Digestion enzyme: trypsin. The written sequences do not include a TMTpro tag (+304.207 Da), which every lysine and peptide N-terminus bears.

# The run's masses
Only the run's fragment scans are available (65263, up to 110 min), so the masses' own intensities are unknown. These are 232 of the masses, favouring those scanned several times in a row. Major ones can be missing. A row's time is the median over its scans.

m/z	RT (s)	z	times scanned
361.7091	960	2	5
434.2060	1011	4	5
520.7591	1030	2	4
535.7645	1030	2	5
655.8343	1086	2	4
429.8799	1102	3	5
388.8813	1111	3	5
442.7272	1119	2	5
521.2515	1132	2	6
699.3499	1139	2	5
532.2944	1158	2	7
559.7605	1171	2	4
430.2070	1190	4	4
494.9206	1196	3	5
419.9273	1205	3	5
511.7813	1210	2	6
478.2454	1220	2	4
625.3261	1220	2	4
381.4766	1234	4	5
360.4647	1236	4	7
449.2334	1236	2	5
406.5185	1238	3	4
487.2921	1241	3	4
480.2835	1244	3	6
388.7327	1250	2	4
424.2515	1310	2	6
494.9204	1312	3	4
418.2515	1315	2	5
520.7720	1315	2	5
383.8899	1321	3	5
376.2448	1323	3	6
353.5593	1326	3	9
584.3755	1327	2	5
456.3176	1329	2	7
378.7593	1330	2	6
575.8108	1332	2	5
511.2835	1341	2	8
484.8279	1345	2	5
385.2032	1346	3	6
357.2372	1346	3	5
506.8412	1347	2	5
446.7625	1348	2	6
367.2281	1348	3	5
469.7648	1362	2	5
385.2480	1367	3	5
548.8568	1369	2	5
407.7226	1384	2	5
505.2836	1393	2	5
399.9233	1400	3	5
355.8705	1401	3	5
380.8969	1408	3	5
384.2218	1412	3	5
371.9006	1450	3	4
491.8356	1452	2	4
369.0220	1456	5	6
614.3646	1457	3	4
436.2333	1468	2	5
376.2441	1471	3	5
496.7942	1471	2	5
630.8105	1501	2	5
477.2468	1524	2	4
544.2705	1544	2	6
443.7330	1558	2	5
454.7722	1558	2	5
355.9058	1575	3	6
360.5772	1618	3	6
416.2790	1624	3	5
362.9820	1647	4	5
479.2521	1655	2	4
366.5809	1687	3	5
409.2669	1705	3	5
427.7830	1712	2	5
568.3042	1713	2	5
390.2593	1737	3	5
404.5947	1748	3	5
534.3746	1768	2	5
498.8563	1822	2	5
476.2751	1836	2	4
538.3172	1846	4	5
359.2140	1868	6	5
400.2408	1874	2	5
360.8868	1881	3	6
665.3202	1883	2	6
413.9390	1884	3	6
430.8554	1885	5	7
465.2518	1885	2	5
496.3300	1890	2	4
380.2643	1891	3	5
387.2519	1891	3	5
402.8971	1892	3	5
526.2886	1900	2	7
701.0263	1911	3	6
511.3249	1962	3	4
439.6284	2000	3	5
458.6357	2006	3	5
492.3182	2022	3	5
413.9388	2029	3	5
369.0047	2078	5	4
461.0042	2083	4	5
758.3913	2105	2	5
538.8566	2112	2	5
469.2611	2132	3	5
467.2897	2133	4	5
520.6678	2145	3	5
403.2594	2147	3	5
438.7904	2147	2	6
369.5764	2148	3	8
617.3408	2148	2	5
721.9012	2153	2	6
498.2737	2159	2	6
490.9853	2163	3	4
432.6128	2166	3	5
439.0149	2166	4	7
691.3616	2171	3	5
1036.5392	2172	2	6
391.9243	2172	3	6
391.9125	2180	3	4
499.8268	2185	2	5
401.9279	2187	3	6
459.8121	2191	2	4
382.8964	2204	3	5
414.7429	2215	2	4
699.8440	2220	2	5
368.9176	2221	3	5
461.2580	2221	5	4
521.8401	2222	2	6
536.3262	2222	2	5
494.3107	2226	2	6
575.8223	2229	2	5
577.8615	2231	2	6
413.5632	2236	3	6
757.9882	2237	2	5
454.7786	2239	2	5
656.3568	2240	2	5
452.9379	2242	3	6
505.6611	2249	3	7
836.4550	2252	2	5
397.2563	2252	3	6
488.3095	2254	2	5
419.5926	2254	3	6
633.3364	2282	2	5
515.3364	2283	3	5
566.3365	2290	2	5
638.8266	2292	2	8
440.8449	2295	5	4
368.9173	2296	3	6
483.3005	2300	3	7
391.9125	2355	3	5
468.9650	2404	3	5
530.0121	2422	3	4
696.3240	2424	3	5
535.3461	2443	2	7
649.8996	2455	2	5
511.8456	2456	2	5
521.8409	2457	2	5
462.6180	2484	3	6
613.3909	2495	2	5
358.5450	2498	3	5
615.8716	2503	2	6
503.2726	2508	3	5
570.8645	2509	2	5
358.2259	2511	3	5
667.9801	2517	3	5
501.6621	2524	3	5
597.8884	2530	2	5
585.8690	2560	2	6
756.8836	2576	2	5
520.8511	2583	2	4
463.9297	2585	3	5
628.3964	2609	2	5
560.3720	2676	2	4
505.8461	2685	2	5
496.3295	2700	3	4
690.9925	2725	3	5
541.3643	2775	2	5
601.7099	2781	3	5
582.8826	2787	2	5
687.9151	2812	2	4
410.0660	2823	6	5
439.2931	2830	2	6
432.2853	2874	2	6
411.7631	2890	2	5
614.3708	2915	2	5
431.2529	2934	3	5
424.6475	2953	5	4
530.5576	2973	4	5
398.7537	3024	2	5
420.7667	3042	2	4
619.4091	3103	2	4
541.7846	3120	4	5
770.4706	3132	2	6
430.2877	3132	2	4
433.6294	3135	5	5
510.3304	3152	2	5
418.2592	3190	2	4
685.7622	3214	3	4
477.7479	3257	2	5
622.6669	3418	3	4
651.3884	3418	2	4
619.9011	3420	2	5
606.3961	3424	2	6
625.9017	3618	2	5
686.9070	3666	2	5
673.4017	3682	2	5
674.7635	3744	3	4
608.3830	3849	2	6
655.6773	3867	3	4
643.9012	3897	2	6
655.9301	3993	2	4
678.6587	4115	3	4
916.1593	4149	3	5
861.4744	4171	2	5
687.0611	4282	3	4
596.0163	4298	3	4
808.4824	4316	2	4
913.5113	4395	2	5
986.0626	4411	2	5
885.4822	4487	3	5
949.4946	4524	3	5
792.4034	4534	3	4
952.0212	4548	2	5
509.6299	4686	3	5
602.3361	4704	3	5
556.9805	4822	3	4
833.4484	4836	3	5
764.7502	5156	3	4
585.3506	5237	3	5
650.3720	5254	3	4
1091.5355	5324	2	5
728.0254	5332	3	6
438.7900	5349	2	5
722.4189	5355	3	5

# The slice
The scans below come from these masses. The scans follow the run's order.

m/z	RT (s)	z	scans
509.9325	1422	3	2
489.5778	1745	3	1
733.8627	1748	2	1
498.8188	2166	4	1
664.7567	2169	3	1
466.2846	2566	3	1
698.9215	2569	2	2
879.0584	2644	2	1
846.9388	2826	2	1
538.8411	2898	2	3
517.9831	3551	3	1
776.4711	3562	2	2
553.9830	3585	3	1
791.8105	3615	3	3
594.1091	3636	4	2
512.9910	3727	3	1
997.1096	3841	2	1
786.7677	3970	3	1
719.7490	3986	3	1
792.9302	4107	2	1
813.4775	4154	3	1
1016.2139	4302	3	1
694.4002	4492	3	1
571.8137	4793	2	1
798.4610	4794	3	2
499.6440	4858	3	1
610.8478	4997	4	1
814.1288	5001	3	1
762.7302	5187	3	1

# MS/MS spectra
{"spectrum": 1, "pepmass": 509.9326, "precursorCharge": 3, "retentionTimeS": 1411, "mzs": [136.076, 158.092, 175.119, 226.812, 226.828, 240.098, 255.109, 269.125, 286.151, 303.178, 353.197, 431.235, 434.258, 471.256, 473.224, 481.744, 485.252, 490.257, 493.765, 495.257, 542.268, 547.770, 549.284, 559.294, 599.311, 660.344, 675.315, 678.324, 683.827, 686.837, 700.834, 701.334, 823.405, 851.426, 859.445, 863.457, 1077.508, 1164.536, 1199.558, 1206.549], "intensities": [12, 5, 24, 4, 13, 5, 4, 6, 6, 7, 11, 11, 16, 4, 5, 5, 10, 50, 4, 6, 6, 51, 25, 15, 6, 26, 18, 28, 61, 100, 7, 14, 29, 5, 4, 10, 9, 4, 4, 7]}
Assignments:
mz,ion
136.076,imm Y
158.092,y1-NH3
175.119,y1
286.151,y2-NH3
303.178,y2
353.197,b3 2+
431.235,y3
434.258,b1
481.744,y7-NH3 2+
485.252,b5 2+
490.257,y7 2+
542.268,y4-NH3
547.770,y8 2+
549.284,b2
559.294,y4
660.344,y5
823.405,y6
851.426,b4-NH3
1077.508,y8-NH3
Top hit: EDRYTQQQR (0.99)

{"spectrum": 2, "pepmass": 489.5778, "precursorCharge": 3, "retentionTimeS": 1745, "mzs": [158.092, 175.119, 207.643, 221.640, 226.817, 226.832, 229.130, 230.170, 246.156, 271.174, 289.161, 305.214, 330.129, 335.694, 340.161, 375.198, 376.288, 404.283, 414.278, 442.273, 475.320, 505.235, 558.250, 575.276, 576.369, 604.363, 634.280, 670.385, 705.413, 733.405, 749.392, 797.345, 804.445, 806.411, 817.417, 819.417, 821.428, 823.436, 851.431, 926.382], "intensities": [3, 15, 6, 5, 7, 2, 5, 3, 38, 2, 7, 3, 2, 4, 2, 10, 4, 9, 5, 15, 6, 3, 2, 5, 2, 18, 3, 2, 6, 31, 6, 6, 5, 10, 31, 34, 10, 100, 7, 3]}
Assignments:
mz,ion
158.092,y1-NH3
175.119,y1
221.640,b1 2+
271.174,b2 2+
289.161,y2
305.214,tag ion
335.694,b3 2+
414.278,a1
442.273,b1
505.235,y4
634.280,y5
670.385,b3
797.345,y6
926.382,y7
Top hit: HVEYETDNR (0.99)

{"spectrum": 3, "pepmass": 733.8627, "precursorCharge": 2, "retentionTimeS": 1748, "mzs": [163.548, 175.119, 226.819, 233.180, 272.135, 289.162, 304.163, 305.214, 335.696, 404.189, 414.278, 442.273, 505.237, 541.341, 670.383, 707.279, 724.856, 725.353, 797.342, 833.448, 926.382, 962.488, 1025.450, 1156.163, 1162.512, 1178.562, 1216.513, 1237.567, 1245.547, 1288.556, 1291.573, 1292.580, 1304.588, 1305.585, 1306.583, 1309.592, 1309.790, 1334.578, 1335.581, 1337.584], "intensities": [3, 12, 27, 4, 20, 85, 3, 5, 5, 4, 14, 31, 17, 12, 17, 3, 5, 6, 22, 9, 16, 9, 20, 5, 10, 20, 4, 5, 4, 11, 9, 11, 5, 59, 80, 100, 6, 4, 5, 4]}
The same neutral mass as scan 2, in a different charge state and at about the same time. Shared peaks include that scan's b1, b3, y1, y2, y4, y6 and y7.
Assignments:
mz,ion
175.119,y1
272.135,y2-NH3
289.162,y2
305.214,tag ion
404.189,y3
414.278,a1
442.273,b1
505.237,y4
541.341,b2
670.383,b3
724.856,precursor-H2O 2+
725.353,precursor-NH3 2+
797.342,y6
833.448,b4
926.382,y7
962.488,b5
1025.450,y8
1178.562,b7
Top hit: HVEYETDNR (0.99)

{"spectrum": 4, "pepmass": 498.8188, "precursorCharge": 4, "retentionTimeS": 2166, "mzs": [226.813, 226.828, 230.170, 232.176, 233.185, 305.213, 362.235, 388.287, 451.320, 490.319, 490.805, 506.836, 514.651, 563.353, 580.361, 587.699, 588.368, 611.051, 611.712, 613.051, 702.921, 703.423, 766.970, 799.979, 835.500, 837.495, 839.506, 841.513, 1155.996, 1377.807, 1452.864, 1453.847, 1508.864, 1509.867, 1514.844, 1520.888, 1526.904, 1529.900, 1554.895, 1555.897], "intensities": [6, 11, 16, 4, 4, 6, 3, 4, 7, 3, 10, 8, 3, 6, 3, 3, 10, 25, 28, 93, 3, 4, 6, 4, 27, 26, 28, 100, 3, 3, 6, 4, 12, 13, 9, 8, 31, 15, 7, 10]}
Assignments:
mz,ion
305.213,tag ion
362.235,b1
451.320,y1
490.805,b4 2+
506.836,y3 2+
514.651,b6 3+
580.361,y2
Top hit: GKADKEK (0.90)

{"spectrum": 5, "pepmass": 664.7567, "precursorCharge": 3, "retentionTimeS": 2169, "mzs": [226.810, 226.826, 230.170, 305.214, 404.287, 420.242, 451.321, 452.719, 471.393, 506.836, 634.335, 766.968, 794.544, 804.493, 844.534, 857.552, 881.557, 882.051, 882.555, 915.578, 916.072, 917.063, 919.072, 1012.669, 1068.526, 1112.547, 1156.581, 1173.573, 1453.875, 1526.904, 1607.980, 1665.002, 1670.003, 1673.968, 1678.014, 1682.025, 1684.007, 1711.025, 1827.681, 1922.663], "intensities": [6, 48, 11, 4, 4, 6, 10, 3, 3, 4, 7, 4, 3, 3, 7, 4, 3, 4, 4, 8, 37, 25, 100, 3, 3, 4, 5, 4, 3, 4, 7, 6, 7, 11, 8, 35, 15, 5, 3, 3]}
Assignments:
mz,ion
305.214,tag ion
451.321,y1
506.836,y3 2+
794.544,b2
1012.669,y3
Top hit: GKADKEK (0.85)

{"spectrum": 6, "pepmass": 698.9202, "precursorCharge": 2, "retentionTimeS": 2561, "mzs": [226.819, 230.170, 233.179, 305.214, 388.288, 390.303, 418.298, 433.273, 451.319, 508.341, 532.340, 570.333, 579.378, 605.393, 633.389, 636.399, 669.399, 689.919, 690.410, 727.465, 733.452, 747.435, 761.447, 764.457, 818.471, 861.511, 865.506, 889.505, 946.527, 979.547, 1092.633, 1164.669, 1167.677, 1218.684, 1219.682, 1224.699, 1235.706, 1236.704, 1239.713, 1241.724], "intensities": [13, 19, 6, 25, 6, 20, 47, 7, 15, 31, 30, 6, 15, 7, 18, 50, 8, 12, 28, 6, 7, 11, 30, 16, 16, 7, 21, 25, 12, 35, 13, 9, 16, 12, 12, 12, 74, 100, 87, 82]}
Assignments:
mz,ion
305.214,tag ion
390.303,a1
418.298,b1
451.319,y1
508.341,y2
532.340,b2
579.378,y3
605.393,a3
633.389,b3
636.399,y4
689.919,precursor-H2O 2+
690.410,precursor-NH3 2+
733.452,a4
747.435,y5-NH3
761.447,b4
764.457,y5
818.471,b5
861.511,a6
865.506,y6
889.505,b6
946.527,b7
979.547,y7
Top hit: LNTQGAGK (0.99)

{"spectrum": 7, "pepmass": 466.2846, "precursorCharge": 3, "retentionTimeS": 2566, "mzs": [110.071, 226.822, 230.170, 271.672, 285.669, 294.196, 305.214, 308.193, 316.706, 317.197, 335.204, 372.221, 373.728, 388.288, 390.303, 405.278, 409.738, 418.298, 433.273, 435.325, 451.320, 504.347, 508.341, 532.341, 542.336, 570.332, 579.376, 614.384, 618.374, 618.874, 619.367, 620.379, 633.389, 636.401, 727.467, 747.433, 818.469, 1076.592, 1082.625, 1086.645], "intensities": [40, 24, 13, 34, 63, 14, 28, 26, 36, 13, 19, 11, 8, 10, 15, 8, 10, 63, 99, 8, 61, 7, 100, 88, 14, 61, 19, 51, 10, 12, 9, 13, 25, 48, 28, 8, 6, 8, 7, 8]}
The same neutral mass as scan 6, at another charge and at about the same time. The peaks in common include that scan's b1, b2, b3, b5, y1, y2, y3 and y4.
Assignments:
mz,ion
305.214,tag ion
390.303,a1
418.298,b1
451.320,y1
504.347,a2
508.341,y2
532.341,b2
579.376,y3
619.367,y4-NH3
633.389,b3
636.401,y4
747.433,y5-NH3
818.469,b5
Top hit: LNTQGAGK (0.99)

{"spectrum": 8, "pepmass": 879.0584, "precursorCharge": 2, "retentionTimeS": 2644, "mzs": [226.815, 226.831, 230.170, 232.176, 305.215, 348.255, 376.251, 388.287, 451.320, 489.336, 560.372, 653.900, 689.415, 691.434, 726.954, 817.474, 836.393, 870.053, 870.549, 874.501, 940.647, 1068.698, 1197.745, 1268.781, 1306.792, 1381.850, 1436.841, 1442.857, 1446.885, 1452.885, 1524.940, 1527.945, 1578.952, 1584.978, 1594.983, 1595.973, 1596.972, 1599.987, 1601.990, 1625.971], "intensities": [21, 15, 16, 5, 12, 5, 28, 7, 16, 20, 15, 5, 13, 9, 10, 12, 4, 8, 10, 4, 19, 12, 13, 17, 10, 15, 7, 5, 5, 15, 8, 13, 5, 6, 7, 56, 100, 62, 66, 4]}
Assignments:
mz,ion
305.215,tag ion
348.255,a1
376.251,b1
451.320,y1
489.336,b2
560.372,b3
653.900,b7 2+
689.415,b4
691.434,y7 2+
817.474,b5
870.053,precursor-H2O 2+
870.549,precursor-NH3 2+
874.501,b6
940.647,y3
1068.698,y4
1197.745,y5
1268.781,y6
1306.792,b7
1381.850,y7
Top hit: ALAEQGKK (0.99)

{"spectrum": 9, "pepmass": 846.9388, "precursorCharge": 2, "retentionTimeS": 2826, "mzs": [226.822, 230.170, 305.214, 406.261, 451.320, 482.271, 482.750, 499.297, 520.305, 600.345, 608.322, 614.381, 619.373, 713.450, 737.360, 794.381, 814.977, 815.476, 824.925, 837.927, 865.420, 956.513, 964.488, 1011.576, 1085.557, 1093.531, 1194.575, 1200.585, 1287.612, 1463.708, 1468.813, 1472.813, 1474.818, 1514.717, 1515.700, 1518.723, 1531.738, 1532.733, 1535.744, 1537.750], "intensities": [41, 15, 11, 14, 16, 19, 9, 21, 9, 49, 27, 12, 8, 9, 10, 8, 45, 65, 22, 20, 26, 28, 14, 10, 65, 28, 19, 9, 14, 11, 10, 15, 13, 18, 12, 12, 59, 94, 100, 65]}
Assignments:
mz,ion
305.214,tag ion
406.261,b1
482.271,y4-NH3
499.297,y4
600.345,y5
608.322,b3
737.360,b4
794.381,b5
837.927,precursor-H2O 2+
865.420,b6
956.513,y9
964.488,b7
1085.557,y10
1093.531,b8
1194.575,b9
1200.585,y11
1287.612,y12
Top hit: TSDEGAVETPLNR (0.99)

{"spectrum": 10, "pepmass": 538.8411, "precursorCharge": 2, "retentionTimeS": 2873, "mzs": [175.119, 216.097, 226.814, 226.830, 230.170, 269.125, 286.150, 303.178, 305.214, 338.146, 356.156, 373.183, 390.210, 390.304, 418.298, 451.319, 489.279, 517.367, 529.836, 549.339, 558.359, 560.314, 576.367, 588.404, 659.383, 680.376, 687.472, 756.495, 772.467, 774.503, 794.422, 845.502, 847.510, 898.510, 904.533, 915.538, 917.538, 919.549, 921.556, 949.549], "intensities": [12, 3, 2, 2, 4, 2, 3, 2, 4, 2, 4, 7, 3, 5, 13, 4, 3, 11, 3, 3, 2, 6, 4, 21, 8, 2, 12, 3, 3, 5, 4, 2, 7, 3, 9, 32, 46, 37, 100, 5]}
Assignments:
mz,ion
175.119,y1
286.150,y2-NH3
303.178,y2
305.214,tag ion
373.183,y3-NH3
390.210,y3
390.304,a1
418.298,b1
489.279,y4
517.367,b2
529.836,precursor-H2O 2+
560.314,y5
588.404,b3
659.383,y6
687.472,b4
756.495,b5-H2O
774.503,b5
Top hit: LVAVSQR (0.99)

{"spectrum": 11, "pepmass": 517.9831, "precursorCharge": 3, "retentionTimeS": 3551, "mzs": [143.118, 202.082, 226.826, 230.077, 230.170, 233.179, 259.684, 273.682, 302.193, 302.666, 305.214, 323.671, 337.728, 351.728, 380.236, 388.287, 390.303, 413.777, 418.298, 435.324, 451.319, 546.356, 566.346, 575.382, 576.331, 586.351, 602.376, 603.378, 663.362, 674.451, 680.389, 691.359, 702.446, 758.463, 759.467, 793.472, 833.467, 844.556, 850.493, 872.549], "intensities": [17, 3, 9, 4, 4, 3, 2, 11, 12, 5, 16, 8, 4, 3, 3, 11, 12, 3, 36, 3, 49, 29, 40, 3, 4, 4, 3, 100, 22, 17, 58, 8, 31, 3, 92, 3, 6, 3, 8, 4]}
Assignments:
mz,ion
202.082,internal ND-CO
230.077,internal ND
305.214,tag ion
390.303,a1
418.298,b1
451.319,y1
546.356,b2
566.346,y2
575.382,a3
586.351,b3-NH3
603.378,b3
663.362,y3-NH3
674.451,a4
680.389,y3
702.446,b4
759.467,b5
793.472,y4
833.467,y5-NH3
844.556,a6
850.493,y5
872.549,b6
Top hit: LQGVGINDK (0.99)

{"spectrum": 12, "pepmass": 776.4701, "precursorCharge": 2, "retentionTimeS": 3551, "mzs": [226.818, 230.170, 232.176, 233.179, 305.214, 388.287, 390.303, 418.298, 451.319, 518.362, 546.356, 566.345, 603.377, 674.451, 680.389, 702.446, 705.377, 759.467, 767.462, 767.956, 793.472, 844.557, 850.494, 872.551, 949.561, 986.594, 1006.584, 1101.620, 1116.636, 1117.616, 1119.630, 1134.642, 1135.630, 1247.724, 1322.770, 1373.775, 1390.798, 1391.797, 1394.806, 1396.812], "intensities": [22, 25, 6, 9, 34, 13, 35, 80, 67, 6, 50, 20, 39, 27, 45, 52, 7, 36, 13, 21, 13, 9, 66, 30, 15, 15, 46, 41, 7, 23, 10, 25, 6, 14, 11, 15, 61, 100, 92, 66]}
The same neutral mass as scan 11, in a different charge state and at about the same time. The peaks in common include scan 11's b4, b5, b6, y1, y2, y3, y4 and y5.
Assignments:
mz,ion
305.214,tag ion
390.303,a1
418.298,b1
451.319,y1
518.362,a2
546.356,b2
566.345,y2
603.377,b3
674.451,a4
680.389,y3
702.446,b4
759.467,b5
767.462,precursor-H2O 2+
767.956,precursor-NH3 2+
793.472,y4
844.557,a6
850.494,y5
872.551,b6
949.561,y6
986.594,b7
1006.584,y7
1101.620,b8
1116.636,y8-H2O
1117.616,y8-NH3
1134.642,y8
Top hit: LQGVGINDK (0.99)

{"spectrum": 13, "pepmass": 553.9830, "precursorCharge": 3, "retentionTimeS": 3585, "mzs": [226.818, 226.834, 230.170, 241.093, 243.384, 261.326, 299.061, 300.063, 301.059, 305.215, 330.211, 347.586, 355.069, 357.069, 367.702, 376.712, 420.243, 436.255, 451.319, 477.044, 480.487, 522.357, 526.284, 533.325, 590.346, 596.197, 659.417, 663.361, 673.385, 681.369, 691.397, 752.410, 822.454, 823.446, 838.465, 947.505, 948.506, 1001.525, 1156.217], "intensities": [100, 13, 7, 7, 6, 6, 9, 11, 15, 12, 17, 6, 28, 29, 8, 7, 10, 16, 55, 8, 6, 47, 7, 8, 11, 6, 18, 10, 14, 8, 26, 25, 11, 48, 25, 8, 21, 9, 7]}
Assignments:
mz,ion
305.215,tag ion
330.211,y3 2+
420.243,b1
451.319,y1
522.357,y2
533.325,b2
590.346,b3
659.417,y3
673.385,b4-H2O
691.397,b4
838.465,b5
1001.525,b6
Top hit: DLGTFYHAK (0.99)

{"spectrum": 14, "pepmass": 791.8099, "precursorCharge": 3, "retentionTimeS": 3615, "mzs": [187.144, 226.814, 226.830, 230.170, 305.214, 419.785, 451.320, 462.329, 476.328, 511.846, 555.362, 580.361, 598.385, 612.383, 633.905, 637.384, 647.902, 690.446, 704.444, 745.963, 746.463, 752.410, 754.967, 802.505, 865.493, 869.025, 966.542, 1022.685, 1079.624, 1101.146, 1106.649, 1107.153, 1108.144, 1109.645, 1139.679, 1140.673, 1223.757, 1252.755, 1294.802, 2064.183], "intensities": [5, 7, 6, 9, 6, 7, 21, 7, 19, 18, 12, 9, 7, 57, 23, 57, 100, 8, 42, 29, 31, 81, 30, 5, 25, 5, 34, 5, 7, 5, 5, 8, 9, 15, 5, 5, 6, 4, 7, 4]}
Assignments:
mz,ion
305.214,tag ion
419.785,b2 2+
451.320,y1
476.328,b3 2+
511.846,b4 2+
555.362,b5 2+
580.361,y2
612.383,b6 2+
637.384,y3
647.902,b7 2+
704.444,b8 2+
745.963,b9-H2O 2+
746.463,b9-H2O 2+ iso1
752.410,y4
754.967,b9 2+
802.505,b10-H2O 2+
865.493,y5
869.025,b11 2+
966.542,y6
1022.685,b4
1079.624,y7
1223.757,b6
1294.802,b7
Top hit: KTIASNAITIN(deam)GEK (0.99)

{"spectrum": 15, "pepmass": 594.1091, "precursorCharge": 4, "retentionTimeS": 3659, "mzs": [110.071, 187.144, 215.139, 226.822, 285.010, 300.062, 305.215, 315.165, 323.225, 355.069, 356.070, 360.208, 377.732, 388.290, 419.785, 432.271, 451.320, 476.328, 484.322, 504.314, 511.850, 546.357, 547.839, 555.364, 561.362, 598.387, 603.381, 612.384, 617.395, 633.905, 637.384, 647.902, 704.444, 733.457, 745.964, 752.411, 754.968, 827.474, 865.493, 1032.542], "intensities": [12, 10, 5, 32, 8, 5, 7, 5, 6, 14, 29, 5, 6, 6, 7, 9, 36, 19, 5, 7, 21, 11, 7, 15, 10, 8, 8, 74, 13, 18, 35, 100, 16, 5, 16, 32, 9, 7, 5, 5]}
Same neutral mass as scan 14, in a different charge state. Shared peaks include scan 14's b6 2+, b7 2+, b8 2+, b9 2+, y1, y3, y4 and y5.
Assignments:
mz,ion
187.144,internal TI-CO
215.139,internal TI
305.215,tag ion
419.785,b2 2+
451.320,y1
476.328,b3 2+
511.850,b4 2+
546.357,b5-H2O 2+
555.364,b5 2+
603.381,b6-H2O 2+
612.384,b6 2+
637.384,y3
647.902,b7 2+
704.444,b8 2+
745.964,b9-H2O 2+
752.411,y4
754.968,b9 2+
865.493,y5
Top hit: KTIASNAITIN(deam)GEK (0.99)

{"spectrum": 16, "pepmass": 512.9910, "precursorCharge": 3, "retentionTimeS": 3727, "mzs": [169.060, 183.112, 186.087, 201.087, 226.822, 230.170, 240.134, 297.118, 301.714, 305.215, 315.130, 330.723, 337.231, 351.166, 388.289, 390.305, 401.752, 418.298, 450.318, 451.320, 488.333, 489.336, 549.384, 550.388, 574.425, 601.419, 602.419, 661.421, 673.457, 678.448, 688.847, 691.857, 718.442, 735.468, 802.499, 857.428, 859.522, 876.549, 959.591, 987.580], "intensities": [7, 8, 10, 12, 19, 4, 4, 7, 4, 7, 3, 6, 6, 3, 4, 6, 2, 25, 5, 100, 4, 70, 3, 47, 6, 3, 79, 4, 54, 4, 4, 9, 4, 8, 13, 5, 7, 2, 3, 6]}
Assignments:
mz,ion
186.087,internal GQ
201.087,internal AE
297.118,internal EGQ-H2O
305.215,tag ion
315.130,internal EGQ
390.305,a1
418.298,b1
451.320,y1
489.336,b2
550.388,y2
574.425,a3
602.419,b3
661.421,y3-NH3
673.457,b4
678.448,y3
718.442,y4-NH3
735.468,y4
802.499,b5
859.522,b6
959.591,a7
987.580,b7
Top hit: IAIAEGQVK (0.99)

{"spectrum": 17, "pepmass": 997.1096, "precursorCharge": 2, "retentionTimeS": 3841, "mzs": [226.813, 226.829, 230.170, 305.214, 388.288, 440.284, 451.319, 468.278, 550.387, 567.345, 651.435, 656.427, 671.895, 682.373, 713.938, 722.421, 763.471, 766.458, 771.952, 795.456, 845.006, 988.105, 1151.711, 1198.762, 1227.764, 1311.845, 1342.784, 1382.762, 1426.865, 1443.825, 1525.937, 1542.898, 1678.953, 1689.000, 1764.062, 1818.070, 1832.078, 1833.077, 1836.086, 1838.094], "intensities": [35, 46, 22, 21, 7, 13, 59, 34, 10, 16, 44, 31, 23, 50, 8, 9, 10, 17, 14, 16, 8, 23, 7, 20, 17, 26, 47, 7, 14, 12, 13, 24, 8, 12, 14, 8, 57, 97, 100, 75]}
Assignments:
mz,ion
305.214,tag ion
440.284,a1
451.319,y1
468.278,b1
550.387,y2
567.345,b2
651.435,y3
656.427,y6 2+
671.895,b6 2+
682.373,b3
713.938,y7 2+
722.421,b7 2+
763.471,y8 2+
766.458,y4
771.952,b8 2+
795.456,b4
988.105,precursor-H2O 2+
1198.762,y5
1227.764,b5
1311.845,y6
1342.784,b6
1426.865,y7
1443.825,b7
1525.937,y8
1542.898,b8
Top hit: YVDIKDTVK (0.99)

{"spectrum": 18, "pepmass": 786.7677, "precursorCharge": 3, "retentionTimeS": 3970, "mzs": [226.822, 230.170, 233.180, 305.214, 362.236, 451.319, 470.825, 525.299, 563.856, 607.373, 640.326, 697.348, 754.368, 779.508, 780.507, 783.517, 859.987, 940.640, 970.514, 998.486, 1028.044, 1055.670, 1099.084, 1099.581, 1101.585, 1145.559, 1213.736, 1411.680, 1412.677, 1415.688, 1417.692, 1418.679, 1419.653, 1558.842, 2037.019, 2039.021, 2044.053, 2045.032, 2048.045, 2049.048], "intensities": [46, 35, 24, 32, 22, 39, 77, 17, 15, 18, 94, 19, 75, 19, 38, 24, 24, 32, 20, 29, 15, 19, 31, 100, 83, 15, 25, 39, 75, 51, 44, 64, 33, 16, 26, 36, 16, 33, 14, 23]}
Assignments:
mz,ion
305.214,tag ion
362.236,b1
451.319,y1
470.825,y3 2+
525.299,b2
563.856,y5 2+
607.373,y6 2+
640.326,b3
697.348,b4
754.368,b5
859.987,y11 2+
940.640,y3
998.486,b7
1055.670,y4
1145.559,b8
1213.736,y6
Top hit: GYDGGPFFSADGKK (0.99)

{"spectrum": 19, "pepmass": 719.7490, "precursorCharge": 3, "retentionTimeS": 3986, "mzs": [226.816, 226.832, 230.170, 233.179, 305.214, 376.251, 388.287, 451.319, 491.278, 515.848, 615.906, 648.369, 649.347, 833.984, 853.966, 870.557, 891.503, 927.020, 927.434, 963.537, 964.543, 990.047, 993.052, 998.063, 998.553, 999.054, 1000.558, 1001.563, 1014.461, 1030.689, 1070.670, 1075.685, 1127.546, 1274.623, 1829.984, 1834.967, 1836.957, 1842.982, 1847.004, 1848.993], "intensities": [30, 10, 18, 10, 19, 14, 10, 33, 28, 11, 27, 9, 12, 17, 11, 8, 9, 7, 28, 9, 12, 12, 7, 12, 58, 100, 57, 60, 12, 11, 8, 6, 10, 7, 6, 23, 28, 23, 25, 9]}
Assignments:
mz,ion
305.214,tag ion
376.251,b1
451.319,y1
491.278,b2
515.848,y3 2+
615.906,y5 2+
649.347,b4
833.984,y9 2+
853.966,b10 2+
891.503,y10 2+
927.434,b6
1014.461,b7
1030.689,y3
1127.546,b8
1274.623,b9
Top hit: ADGTYDSIFKK (0.99)

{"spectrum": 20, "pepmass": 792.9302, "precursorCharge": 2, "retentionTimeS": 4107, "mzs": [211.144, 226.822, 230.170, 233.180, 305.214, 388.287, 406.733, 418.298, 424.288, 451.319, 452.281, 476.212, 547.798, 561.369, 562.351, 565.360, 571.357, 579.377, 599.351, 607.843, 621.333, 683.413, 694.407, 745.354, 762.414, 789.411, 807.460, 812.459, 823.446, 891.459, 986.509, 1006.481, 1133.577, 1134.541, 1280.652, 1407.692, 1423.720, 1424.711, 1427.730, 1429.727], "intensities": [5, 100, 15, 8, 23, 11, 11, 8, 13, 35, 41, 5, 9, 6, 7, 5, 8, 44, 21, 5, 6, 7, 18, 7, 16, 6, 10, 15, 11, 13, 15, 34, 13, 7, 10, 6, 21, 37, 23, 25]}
Assignments:
mz,ion
305.214,tag ion
424.288,a1
451.319,y1
452.281,b1
561.369,y2-H2O
562.351,y2-NH3
571.357,a2
579.377,y2
599.351,b2
694.407,y3
762.414,b3
823.446,y4
891.459,b4
986.509,y5
1006.481,b5
1133.577,y6
1134.541,b6
Top hit: FFYEN(deam)QK (0.99)

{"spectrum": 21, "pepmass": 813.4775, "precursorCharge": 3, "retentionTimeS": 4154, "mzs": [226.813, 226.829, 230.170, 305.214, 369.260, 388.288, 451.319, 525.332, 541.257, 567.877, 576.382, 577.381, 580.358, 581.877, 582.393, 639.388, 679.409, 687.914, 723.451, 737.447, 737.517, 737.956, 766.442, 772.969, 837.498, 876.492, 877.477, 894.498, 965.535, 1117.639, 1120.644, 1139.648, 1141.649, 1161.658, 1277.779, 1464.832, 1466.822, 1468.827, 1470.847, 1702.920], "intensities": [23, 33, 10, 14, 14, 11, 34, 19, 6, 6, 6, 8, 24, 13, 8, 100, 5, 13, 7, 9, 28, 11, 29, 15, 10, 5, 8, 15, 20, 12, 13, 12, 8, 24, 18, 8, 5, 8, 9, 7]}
Assignments:
mz,ion
305.214,tag ion
369.260,b1 2+
451.319,y1
525.332,b4 2+
541.257,internal PTNLD
580.358,y2
581.877,b5 2+
639.388,b6 2+
679.409,b7-NH3 2+
687.914,b7 2+
737.447,b8 2+
737.517,b1
737.956,b8 2+ iso1
766.442,y3
772.969,b9 2+
876.492,y4-H2O
877.477,y4-NH3
894.498,y4
965.535,y5
1161.658,y7
1277.779,b6
Top hit: KPTNLDPVAQWEK (0.99)

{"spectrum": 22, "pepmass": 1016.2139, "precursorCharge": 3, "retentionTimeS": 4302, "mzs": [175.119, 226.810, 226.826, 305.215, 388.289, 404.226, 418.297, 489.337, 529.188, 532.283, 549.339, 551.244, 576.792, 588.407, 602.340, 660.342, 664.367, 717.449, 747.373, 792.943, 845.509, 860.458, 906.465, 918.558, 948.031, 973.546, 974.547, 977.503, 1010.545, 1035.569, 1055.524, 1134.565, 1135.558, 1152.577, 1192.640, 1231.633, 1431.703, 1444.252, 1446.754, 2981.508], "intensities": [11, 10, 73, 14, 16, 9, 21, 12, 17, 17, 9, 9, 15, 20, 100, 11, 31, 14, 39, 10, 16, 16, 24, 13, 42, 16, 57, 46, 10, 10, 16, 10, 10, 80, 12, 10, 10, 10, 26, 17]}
Assignments:
mz,ion
175.119,y1
305.215,tag ion
418.297,b1
549.339,b2
551.244,internal PPSGPN(deam)
576.792,y11 2+
602.340,y5
664.367,b3
792.943,y12 2+
906.465,b5
918.558,internal PTTSVK
948.031,b12 2+
977.503,b6
1010.545,precursor-NH3 3+
1035.569,y17 2+
1055.524,y10
1134.565,y11-H2O
1135.558,y11-NH3
1152.577,y11
Top hit: LMDNQAPTTSVKPPSGPN(deam)GAWLR (0.90)

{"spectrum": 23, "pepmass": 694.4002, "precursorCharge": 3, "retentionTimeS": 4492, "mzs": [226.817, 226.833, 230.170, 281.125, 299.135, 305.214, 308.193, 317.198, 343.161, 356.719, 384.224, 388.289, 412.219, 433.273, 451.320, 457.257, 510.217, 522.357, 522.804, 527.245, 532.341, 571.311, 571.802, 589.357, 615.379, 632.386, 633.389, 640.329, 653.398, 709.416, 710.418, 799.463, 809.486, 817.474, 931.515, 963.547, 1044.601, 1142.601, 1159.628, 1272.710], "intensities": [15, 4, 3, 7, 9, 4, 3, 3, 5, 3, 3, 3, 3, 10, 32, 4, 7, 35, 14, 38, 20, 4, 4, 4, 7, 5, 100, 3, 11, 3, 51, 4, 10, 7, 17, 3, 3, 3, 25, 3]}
Assignments:
mz,ion
281.125,internal PSN-H2O
299.135,internal PSN
305.214,tag ion
343.161,internal NID
412.219,internal PSNI
433.273,b1
451.320,y1
522.357,y2
527.245,internal PSNID
532.341,b2
615.379,b3-H2O
633.389,b3
640.329,internal PSNIDL
653.398,y3
710.418,y4
799.463,b5-H2O
809.486,y5
817.474,b5
931.515,b6
1044.601,b7
1142.601,b8-NH3
1159.628,b8
1272.710,b9
Top hit: QVTPSNIDLVGMAK (0.99)

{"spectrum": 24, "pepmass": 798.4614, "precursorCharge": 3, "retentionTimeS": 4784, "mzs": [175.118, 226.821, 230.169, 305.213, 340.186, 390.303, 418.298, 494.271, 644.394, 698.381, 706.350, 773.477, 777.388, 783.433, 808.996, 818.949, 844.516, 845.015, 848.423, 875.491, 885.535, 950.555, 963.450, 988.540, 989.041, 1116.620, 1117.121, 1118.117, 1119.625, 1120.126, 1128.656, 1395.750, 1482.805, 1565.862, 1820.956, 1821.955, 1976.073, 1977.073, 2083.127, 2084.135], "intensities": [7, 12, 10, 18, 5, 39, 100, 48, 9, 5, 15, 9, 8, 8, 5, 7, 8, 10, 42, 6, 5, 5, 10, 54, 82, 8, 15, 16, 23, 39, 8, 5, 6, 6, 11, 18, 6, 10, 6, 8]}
Assignments:
mz,ion
175.118,y1
305.213,tag ion
340.186,internal PEL
390.303,a1
418.298,b1
494.271,y4
644.394,b3
698.381,y10 2+
706.350,y6
773.477,b9 2+
777.388,y7
783.433,y12 2+
808.996,b10 2+
818.949,y13 2+
844.516,b11 2+
845.015,b11 2+ iso1
848.423,y8
875.491,y14 2+
885.535,b6
950.555,b13 2+
963.450,y9
988.540,y16 2+
989.041,y16 2+ iso1
1395.750,y10
1565.862,y12
1976.073,y16
1977.073,y16 iso1
Top hit: IPELAGIKDAAPDATFR (0.99)

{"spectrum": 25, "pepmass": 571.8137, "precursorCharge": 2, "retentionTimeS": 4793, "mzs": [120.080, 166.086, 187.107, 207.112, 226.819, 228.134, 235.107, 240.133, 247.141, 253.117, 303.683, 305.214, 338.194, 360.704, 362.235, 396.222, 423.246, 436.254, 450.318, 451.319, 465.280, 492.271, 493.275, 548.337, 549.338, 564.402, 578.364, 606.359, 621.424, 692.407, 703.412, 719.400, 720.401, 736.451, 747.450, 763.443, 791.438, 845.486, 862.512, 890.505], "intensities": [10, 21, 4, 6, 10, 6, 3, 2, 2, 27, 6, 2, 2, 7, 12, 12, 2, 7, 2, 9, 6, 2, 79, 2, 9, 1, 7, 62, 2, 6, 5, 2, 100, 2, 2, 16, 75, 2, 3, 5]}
Assignments:
mz,ion
120.080,imm F
166.086,y1
187.107,internal VS
228.134,internal IN
235.107,y2-H2O
253.117,y2
305.214,tag ion
362.235,b1
465.280,a2
493.275,b2
578.364,a3
606.359,b3
692.407,a4
720.401,b4
763.443,a5
791.438,b5
862.512,a6
890.505,b6
Top hit: GMINAVSF (0.99)

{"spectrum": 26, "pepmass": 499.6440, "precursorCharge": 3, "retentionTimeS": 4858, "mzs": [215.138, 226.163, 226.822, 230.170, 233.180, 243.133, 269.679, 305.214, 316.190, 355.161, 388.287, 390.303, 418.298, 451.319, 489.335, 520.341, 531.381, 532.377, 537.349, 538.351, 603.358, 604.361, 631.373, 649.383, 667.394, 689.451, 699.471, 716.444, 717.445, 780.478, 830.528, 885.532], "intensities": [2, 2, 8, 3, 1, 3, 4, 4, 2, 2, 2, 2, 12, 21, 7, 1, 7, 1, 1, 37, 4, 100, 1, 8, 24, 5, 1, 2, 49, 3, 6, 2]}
Assignments:
mz,ion
215.138,internal LE-CO
226.163,y1 2+
243.133,internal LE
269.679,y2 2+
305.214,tag ion
390.303,a1
418.298,b1
451.319,y1
489.335,b2
520.341,y2-H2O
538.351,y2
604.361,b3
649.383,y3-H2O
667.394,y3
689.451,a4
717.445,b4
780.478,y4
830.528,b5
Top hit: LADILESK (0.99)

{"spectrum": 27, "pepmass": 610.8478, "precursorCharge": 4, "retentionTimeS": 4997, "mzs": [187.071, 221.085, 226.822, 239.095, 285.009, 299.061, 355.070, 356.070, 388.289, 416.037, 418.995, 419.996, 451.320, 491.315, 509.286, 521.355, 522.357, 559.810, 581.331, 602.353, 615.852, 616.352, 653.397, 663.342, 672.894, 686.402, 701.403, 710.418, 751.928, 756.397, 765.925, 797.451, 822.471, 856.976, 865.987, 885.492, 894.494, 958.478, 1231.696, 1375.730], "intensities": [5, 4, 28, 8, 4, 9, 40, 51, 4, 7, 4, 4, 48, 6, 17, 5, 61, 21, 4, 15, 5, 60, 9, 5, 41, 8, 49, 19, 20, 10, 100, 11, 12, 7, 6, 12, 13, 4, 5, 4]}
Assignments:
mz,ion
187.071,internal AD
451.320,y1
491.315,b2
509.286,b7 2+
522.357,y2
559.810,b8 2+
616.352,b9 2+
653.397,y3
672.894,b10 2+
701.403,b11 2+
710.418,y4
765.925,b12 2+
797.451,y5
822.471,b13 2+
856.976,b14-H2O 2+
865.987,b14 2+
885.492,b15-H2O 2+
894.494,b15 2+
1231.696,b9
Top hit: VSRPSADTIIGELSGMAK (0.99)

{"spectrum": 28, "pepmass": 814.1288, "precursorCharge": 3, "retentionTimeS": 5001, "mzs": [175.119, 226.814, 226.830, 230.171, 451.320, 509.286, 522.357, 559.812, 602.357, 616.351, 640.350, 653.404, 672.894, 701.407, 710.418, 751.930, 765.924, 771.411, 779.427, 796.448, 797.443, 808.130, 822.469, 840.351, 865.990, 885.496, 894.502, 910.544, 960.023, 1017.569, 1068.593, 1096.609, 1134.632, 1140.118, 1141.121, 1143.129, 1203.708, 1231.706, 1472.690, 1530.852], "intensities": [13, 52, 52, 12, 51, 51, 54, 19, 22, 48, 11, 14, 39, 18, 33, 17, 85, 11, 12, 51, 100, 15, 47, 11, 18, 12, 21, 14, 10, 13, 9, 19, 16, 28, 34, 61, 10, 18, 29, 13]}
Same neutral mass as scan 27, in a different charge state and at about the same time. The peaks in common include scan 27's b13 2+, b14 2+, b15 2+, y1, y2, y3, y4 and y5.
Assignments:
mz,ion
451.320,y1
509.286,b7 2+
522.357,y2
559.812,b8 2+
616.351,b9 2+
653.404,y3
672.894,b10 2+
701.407,b11 2+
710.418,y4
765.924,b12 2+
779.427,y5-H2O
796.448,y13-H2O 2+
797.443,y5
808.130,precursor-H2O 3+
822.469,b13 2+
865.990,b14 2+
885.496,b6-NH3
894.502,b15 2+
910.544,y6
960.023,b16 2+
1017.569,b7
1096.609,y8
1203.708,a9
1231.706,b9
1530.852,b12
Top hit: VSRPSADTIIGELSGMAK (0.99)

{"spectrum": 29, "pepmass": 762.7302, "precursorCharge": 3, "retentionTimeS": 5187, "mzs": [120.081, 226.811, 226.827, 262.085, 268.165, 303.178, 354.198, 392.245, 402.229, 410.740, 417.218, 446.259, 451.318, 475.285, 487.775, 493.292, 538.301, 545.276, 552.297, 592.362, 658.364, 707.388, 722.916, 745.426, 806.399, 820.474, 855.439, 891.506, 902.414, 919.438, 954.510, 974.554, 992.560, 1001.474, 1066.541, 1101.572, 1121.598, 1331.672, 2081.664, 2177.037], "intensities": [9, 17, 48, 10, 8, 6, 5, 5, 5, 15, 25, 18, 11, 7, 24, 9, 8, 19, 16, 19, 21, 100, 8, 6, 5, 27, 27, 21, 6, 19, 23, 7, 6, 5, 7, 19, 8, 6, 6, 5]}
Assignments:
mz,ion
120.081,imm F
262.085,internal NM(ox)
303.178,y2
392.245,b1
417.218,y3
475.285,b2-H2O
493.292,b2
545.276,y4
592.362,b3
658.364,y5
707.388,b4
820.474,b5
855.439,y7-CH4SO
891.506,b6
902.414,y7-NH3
919.438,y7
954.510,y8-CH4SO
974.554,b7-H2O
992.560,b7
1001.474,y8-NH3
1101.572,y9-CH4SO
1121.598,b8
1331.672,y11-CH4SO
Top hit: STVDLATEFVNM(ox)IQNQR (0.99)

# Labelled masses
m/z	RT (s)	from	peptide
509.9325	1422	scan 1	EDRYTQQQR
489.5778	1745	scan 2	HVEYETDNR
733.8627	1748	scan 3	HVEYETDNR
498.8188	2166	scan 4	GKADKEK
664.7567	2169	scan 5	GKADKEK
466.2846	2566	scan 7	LNTQGAGK
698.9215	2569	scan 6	LNTQGAGK
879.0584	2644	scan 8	ALAEQGKK
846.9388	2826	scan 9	TSDEGAVETPLNR
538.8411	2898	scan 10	LVAVSQR
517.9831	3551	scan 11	LQGVGINDK
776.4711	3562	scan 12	LQGVGINDK
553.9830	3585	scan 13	DLGTFYHAK
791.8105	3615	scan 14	KTIASNAITIN(deam)GEK
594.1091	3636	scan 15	KTIASNAITIN(deam)GEK
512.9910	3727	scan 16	IAIAEGQVK
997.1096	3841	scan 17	YVDIKDTVK
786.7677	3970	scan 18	GYDGGPFFSADGKK
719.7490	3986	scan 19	ADGTYDSIFKK
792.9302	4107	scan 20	FFYEN(deam)QK
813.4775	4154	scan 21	KPTNLDPVAQWEK
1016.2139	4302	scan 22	LMDNQAPTTSVKPPSGPN(deam)GAWLR
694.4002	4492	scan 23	QVTPSNIDLVGMAK
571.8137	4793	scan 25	GMINAVSF
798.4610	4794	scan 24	IPELAGIKDAAPDATFR
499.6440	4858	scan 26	LADILESK
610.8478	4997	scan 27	VSRPSADTIIGELSGMAK
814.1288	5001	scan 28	VSRPSADTIIGELSGMAK
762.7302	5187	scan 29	STVDLATEFVNM(ox)IQNQR